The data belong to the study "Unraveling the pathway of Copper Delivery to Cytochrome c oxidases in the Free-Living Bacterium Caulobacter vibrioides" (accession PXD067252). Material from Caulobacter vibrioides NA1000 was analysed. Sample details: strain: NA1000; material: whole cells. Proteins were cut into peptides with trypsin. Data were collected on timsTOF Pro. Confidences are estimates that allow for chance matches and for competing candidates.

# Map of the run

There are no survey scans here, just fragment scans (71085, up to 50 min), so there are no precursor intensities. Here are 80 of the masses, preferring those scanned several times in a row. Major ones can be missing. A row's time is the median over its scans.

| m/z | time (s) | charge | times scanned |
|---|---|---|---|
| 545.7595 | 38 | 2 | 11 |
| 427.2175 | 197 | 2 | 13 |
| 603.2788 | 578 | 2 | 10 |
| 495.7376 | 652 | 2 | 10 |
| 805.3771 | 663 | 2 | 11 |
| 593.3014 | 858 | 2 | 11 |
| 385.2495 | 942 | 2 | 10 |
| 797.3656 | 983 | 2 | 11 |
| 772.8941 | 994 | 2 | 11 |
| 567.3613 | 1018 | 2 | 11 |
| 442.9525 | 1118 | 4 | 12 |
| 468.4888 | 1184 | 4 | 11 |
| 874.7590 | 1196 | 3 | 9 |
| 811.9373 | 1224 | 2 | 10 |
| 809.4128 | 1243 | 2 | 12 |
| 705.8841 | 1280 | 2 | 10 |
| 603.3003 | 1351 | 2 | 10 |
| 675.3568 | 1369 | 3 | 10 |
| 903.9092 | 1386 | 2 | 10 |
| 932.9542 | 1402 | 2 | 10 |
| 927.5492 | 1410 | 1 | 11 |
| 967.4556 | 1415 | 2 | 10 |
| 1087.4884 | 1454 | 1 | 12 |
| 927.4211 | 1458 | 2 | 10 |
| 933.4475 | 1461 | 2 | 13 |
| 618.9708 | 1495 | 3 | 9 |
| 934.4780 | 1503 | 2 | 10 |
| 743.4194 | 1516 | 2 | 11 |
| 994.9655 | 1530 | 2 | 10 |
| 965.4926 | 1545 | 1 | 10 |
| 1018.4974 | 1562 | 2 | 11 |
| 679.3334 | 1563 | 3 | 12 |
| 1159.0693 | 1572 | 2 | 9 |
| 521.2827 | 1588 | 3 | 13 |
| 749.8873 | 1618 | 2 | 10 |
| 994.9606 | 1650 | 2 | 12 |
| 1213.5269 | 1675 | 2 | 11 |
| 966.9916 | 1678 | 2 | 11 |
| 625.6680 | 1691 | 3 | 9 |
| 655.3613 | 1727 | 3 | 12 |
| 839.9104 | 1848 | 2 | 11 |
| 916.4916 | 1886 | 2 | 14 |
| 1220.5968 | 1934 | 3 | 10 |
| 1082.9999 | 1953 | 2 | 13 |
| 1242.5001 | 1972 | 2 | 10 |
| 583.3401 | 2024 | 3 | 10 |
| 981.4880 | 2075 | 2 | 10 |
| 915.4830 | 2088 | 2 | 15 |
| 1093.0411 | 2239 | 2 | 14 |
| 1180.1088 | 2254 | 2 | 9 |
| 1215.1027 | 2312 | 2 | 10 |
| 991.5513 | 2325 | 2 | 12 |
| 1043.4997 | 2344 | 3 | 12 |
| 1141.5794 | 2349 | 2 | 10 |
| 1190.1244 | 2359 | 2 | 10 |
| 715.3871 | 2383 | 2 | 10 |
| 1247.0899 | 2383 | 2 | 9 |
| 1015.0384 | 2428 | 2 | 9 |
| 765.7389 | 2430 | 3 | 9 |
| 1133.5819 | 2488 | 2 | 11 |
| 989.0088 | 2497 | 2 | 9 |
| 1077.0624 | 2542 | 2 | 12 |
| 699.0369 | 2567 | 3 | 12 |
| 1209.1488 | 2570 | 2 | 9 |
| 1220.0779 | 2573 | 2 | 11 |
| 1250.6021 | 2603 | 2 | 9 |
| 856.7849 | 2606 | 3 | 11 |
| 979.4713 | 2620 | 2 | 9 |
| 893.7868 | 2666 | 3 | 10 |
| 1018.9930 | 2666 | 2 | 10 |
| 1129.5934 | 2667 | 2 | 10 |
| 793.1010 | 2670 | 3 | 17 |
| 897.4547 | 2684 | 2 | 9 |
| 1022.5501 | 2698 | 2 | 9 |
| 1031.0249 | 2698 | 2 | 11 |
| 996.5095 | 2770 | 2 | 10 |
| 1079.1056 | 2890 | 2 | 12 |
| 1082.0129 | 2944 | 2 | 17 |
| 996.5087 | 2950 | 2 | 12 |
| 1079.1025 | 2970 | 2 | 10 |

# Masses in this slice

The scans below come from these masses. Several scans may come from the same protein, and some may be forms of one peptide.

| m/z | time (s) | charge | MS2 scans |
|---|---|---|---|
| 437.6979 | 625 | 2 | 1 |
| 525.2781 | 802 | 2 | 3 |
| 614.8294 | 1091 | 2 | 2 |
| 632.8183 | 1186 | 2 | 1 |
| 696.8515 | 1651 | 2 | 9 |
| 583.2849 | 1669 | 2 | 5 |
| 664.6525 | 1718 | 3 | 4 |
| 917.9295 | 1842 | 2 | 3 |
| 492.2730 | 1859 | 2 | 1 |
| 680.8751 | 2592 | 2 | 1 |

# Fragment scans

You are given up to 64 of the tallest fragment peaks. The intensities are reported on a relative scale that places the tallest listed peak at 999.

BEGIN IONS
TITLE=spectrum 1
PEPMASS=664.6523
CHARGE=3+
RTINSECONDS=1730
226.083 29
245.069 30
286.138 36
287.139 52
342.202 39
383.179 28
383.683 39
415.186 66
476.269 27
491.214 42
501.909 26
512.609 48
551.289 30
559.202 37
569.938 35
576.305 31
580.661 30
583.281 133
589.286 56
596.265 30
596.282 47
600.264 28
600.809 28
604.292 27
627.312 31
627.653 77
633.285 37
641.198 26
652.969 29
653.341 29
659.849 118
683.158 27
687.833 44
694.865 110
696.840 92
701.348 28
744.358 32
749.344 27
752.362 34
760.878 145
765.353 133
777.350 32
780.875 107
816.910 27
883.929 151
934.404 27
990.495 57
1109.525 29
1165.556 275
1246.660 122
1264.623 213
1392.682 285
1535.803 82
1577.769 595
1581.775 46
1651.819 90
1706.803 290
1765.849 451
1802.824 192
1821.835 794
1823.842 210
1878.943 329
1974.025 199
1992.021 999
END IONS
Ion assignments:
y15: 1821.835
y13: 1577.769
y14: 1706.803
y11: 1392.682
y9: 1165.556
y10: 1264.623
y12(2+): 760.878
y9(2+): 583.281
y13-NH3(2+): 780.875
y11(2+): 696.840
b4: 415.186
y11-H2O(2+): 687.833
b3: 286.138
y12-NH3(2+): 752.362
b6: 600.264
Leading candidate: GLN[Deamidated]EGQQVGYELEQDRR (very likely)
Source protein: Cold shock protein (cspC, D9HP82)

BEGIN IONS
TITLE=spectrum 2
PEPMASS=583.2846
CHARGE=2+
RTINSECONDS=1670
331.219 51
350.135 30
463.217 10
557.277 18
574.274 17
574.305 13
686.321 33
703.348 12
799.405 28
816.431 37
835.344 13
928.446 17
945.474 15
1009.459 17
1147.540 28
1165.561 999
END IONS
Ion assignments:
prec: 1165.561
y2: 331.219
y6: 816.431
y5-NH3: 686.321
b3: 350.135
y6-NH3: 799.405
y4-NH3: 557.277
prec-H2O(2+): 574.274
y7-NH3: 928.446
y7: 945.474
b7: 835.344
y4: 574.305
y5: 703.348
b4: 463.217
Leading candidate: GYELEQDRR (near certain)
Source protein: Cold shock protein (cspC, D9HP82)

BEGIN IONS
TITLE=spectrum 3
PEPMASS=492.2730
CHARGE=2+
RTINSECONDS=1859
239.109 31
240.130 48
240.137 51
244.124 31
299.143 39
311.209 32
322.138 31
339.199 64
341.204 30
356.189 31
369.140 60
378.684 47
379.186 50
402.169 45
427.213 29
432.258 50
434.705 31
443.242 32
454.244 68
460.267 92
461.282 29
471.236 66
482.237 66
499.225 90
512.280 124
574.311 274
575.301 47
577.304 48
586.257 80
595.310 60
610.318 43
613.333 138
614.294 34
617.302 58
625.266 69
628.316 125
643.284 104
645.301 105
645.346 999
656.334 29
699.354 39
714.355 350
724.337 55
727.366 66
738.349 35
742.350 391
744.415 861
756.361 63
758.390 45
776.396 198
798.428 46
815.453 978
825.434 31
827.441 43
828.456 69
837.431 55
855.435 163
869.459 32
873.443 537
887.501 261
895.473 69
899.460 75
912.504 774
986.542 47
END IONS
Ion assignments:
y5: 645.346
y7: 815.453
y6: 744.415
y8: 912.504
y4: 574.311
y5-NH3: 628.316
y3: 460.267
y8-NH3: 895.473
int. VANW: 471.236
b4: 339.199
b3: 240.137
y7-NH3: 798.428
y3-NH3: 443.242
a4: 311.209
Leading candidate: APAVANWVR (near certain)
Source protein: Oligoendopeptidase F (CCNA_03422, A0A0H3CEW3)

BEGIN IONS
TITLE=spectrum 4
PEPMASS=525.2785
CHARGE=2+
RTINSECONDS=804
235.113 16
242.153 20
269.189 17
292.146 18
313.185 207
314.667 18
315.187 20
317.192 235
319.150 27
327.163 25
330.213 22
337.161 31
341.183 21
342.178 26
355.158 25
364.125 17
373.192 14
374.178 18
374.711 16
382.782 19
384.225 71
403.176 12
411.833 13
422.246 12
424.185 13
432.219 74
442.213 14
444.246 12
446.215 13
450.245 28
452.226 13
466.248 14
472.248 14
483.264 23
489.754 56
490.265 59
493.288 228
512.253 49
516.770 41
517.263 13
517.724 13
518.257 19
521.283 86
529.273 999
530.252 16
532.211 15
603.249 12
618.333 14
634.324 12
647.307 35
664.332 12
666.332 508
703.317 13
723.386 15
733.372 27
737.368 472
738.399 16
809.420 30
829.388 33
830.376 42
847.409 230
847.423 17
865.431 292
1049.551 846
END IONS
Ion assignments:
y5: 529.273
prec: 1049.551
y6: 666.332
y7: 737.368
y8: 865.431
y3: 317.192
a5: 493.288
b3: 313.185
b5: 521.283
y4: 432.219
b4: 384.225
y9(2+): 489.754
y5-NH3: 512.253
prec-NH3(2+): 516.770
int. QAH: 337.161
int. LQAH: 450.245
b7: 733.372
int. PDAA: 355.158
y8-H2O: 847.423
b6: 618.333
Leading candidate: ALQAHPDAAR (near certain)
Source protein: Oligoendopeptidase F (CCNA_03422, A0A0H3CEW3)

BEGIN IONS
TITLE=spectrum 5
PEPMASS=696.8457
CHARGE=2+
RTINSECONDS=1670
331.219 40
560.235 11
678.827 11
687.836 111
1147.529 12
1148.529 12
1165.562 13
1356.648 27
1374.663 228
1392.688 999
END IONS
Ion assignments:
prec: 1392.688
prec-H2O(2+): 687.836
y2: 331.219
y9: 1165.562
y9-NH3: 1148.529
y9-H2O: 1147.529
b5-NH3: 560.235
Leading candidate: QVGYELEQDRR (toss-up)
Source protein: Cold shock protein (cspC, D9HP82), if the peptide is right

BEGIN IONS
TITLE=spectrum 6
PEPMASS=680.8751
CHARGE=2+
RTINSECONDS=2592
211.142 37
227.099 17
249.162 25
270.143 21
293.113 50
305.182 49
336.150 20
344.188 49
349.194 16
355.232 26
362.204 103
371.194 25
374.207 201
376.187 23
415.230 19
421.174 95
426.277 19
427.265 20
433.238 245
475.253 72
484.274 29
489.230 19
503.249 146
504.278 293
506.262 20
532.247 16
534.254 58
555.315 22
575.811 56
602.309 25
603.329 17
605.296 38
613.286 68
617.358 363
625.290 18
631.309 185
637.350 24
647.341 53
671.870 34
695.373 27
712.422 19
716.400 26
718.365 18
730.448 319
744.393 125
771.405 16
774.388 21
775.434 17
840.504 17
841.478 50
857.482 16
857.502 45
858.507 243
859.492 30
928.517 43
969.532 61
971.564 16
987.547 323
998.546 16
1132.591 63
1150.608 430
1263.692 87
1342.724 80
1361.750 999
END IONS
Ion assignments:
y11: 1150.608
y7: 617.358
y10: 987.547
y8: 730.448
y6: 504.278
y5: 433.238
y9: 858.507
b3: 374.207
b5: 631.309
b4: 503.249
b6: 744.393
y4: 362.204
int. YEQ: 421.174
y12: 1263.692
a4: 475.253
y11-H2O: 1132.591
y10-H2O: 969.532
int. LYEQ: 534.254
y11(2+): 575.811
y9-NH3: 841.478
int. YE: 293.113
y3: 305.182
y4-H2O: 344.188
b8: 928.517
b2: 211.142
prec-H2O(2+): 671.870
int. EQLL: 484.274
a6: 716.400
int. QLL: 355.232
int. EQL: 371.194
y5-H2O: 415.230
y9-H2O: 840.504
b7: 857.482
Leading candidate: PLYEQLLAAGGTK (near certain)
Source protein: Oligoendopeptidase F (CCNA_03422, A0A0H3CEW3)

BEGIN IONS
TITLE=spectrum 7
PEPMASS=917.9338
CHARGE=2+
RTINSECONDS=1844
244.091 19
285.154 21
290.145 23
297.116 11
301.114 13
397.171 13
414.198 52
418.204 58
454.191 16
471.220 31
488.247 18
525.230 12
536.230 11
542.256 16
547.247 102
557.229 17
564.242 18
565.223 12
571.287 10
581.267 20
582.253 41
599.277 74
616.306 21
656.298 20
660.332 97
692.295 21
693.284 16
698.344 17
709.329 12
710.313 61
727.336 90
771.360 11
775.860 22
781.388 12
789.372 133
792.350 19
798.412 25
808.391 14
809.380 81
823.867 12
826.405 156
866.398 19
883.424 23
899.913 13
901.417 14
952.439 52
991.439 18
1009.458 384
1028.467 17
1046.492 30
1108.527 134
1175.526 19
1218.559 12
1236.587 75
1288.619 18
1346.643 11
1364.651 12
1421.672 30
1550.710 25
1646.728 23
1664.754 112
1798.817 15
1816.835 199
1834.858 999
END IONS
Ion assignments:
prec: 1834.858
y8: 1009.458
b8: 826.405
y9: 1108.527
y6: 789.372
y14: 1664.754
y4: 547.247
y5: 660.332
b7: 727.336
b8-NH3: 809.380
y10: 1236.587
b6: 599.277
b7-NH3: 710.313
y3: 418.204
b4: 414.198
y7: 952.439
b6-NH3: 582.253
b5: 471.220
y12: 1421.672
b10: 1046.492
a8: 798.412
y13: 1550.710
y2: 290.145
y14-H2O: 1646.728
b9: 883.424
y13(2+): 775.860
b3: 285.154
b6-H2O: 581.267
b9-NH3: 866.398
int. NE: 244.091
b11: 1175.526
b12: 1288.619
y8-H2O: 991.439
b5-NH3: 454.191
b8-H2O: 808.391
b4-NH3: 397.171
int. NEG: 301.114
b7-H2O: 709.329
y11: 1364.651
y14-H2O(2+): 823.867
y11-H2O: 1346.643
y6-H2O: 771.360
a6: 571.287
Leading candidate: GLNEGQQVGYELEQDR (near certain)
Source protein: Cold shock protein (cspC, D9HP82)

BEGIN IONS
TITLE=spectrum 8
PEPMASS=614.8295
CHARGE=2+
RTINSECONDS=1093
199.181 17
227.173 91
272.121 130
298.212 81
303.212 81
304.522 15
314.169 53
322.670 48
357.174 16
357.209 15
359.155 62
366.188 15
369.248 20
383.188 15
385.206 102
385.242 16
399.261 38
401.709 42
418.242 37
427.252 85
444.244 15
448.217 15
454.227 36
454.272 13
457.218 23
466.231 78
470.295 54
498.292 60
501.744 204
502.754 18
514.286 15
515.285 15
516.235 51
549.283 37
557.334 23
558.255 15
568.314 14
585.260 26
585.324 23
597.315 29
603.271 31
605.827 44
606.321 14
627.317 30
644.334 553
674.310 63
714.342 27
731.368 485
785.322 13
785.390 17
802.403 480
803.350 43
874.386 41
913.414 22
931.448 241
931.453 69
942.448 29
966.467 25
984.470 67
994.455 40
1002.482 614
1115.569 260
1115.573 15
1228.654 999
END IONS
Ion assignments:
prec: 1228.654
y9: 1002.482
y5: 644.334
y6: 731.368
y7: 802.403
y10: 1115.569
y8: 931.448
y9(2+): 501.744
int. LAEA: 385.206
b2: 227.173
b4: 427.252
b3: 298.212
y2: 303.212
y8(2+): 466.231
y9-H2O: 984.470
int. AEAS: 359.155
b5: 498.292
a5: 470.295
int. LAE: 314.169
y5(2+): 322.670
prec-H2O(2+): 605.827
y7(2+): 401.709
a4: 399.261
y3: 418.242
y10-H2O(2+): 549.283
y5-NH3: 627.317
y6-NH3: 714.342
y8-H2O(2+): 457.218
b6: 585.324
a2: 199.181
y6(2+): 366.188
prec-NH3(2+): 606.321
Leading candidate: LLAEASPEDRK (near certain)
Source protein: Oligoendopeptidase F (CCNA_03422, A0A0H3CEW3)

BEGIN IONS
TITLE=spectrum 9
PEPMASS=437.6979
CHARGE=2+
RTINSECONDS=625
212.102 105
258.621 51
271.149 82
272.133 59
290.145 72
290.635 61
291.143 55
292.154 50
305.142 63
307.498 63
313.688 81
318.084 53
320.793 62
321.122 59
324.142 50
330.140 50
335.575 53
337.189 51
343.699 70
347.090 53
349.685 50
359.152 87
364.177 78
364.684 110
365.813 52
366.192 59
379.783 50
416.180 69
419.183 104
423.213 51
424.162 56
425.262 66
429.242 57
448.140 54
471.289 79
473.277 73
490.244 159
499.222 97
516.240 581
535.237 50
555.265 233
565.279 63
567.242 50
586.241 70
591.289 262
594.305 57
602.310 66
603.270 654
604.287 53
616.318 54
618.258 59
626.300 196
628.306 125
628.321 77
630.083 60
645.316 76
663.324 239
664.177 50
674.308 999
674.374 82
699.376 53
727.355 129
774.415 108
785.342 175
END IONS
Ion assignments:
y6: 674.308
y5: 603.270
y4: 516.240
y7-H2O: 785.342
y3: 419.183
b4: 359.152
y2: 290.145
y5-NH3: 586.241
y2-H2O: 272.133
y4(2+): 258.621
b6-H2O: 567.242
Leading candidate: AEASPEDR (near certain)
Source protein: Oligoendopeptidase F (CCNA_03422, A0A0H3CEW3)

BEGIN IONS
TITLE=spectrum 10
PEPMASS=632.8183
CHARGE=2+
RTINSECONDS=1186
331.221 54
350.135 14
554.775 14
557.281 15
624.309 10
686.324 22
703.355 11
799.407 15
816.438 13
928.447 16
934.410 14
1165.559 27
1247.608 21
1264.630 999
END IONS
Against scan 2, the neutral mass is about 99.07 Da heavier. Shared peaks include that scan's y2, y5 and y6. Shifted by that mass: scan 2's b7 to 934.410 (b8 here).
Ion assignments:
prec: 1264.630
y2: 331.221
y9: 1165.559
y5-NH3: 686.324
y7-NH3: 928.447
y6-NH3: 799.407
y4-NH3: 557.281
y8(2+): 554.775
b8: 934.410
y6: 816.438
y5: 703.355
prec-NH3(2+): 624.309
Leading candidate: VGYELEQDRR (near certain)
Source protein: Cold shock protein (cspC, D9HP82)

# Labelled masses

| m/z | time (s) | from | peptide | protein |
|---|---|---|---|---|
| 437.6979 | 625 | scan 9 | AEASPEDR | Oligoendopeptidase F (A0A0H3CEW3) |
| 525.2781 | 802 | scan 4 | ALQAHPDAAR | Oligoendopeptidase F (A0A0H3CEW3) |
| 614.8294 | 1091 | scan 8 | LLAEASPEDRK | Oligoendopeptidase F (A0A0H3CEW3) |
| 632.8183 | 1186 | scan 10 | VGYELEQDRR | cspC |
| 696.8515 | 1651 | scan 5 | QVGYELEQDRR (uncertain) | cspC, if the peptide is right |
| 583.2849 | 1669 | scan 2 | GYELEQDRR | cspC |
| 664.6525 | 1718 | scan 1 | GLN[Deamidated]EGQQVGYELEQDRR | cspC |
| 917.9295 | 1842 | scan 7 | GLNEGQQVGYELEQDR | cspC |
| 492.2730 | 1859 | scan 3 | APAVANWVR | Oligoendopeptidase F (A0A0H3CEW3) |
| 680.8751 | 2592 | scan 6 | PLYEQLLAAGGTK | Oligoendopeptidase F (A0A0H3CEW3) |

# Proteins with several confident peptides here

- Scans 1, 2, 7 and 10: 4 peptides of Cold shock protein (cspC, D9HP82). These scans cover residues 148-164 of its 176 residues. Scan 5 may belong here too.
- Scans 3, 4, 6, 8 and 9: 5 peptides of Oligoendopeptidase F (CCNA_03422, A0A0H3CEW3). These scans cover residues 132-141, 169-177, 431-441 and 547-559 of its 596 residues.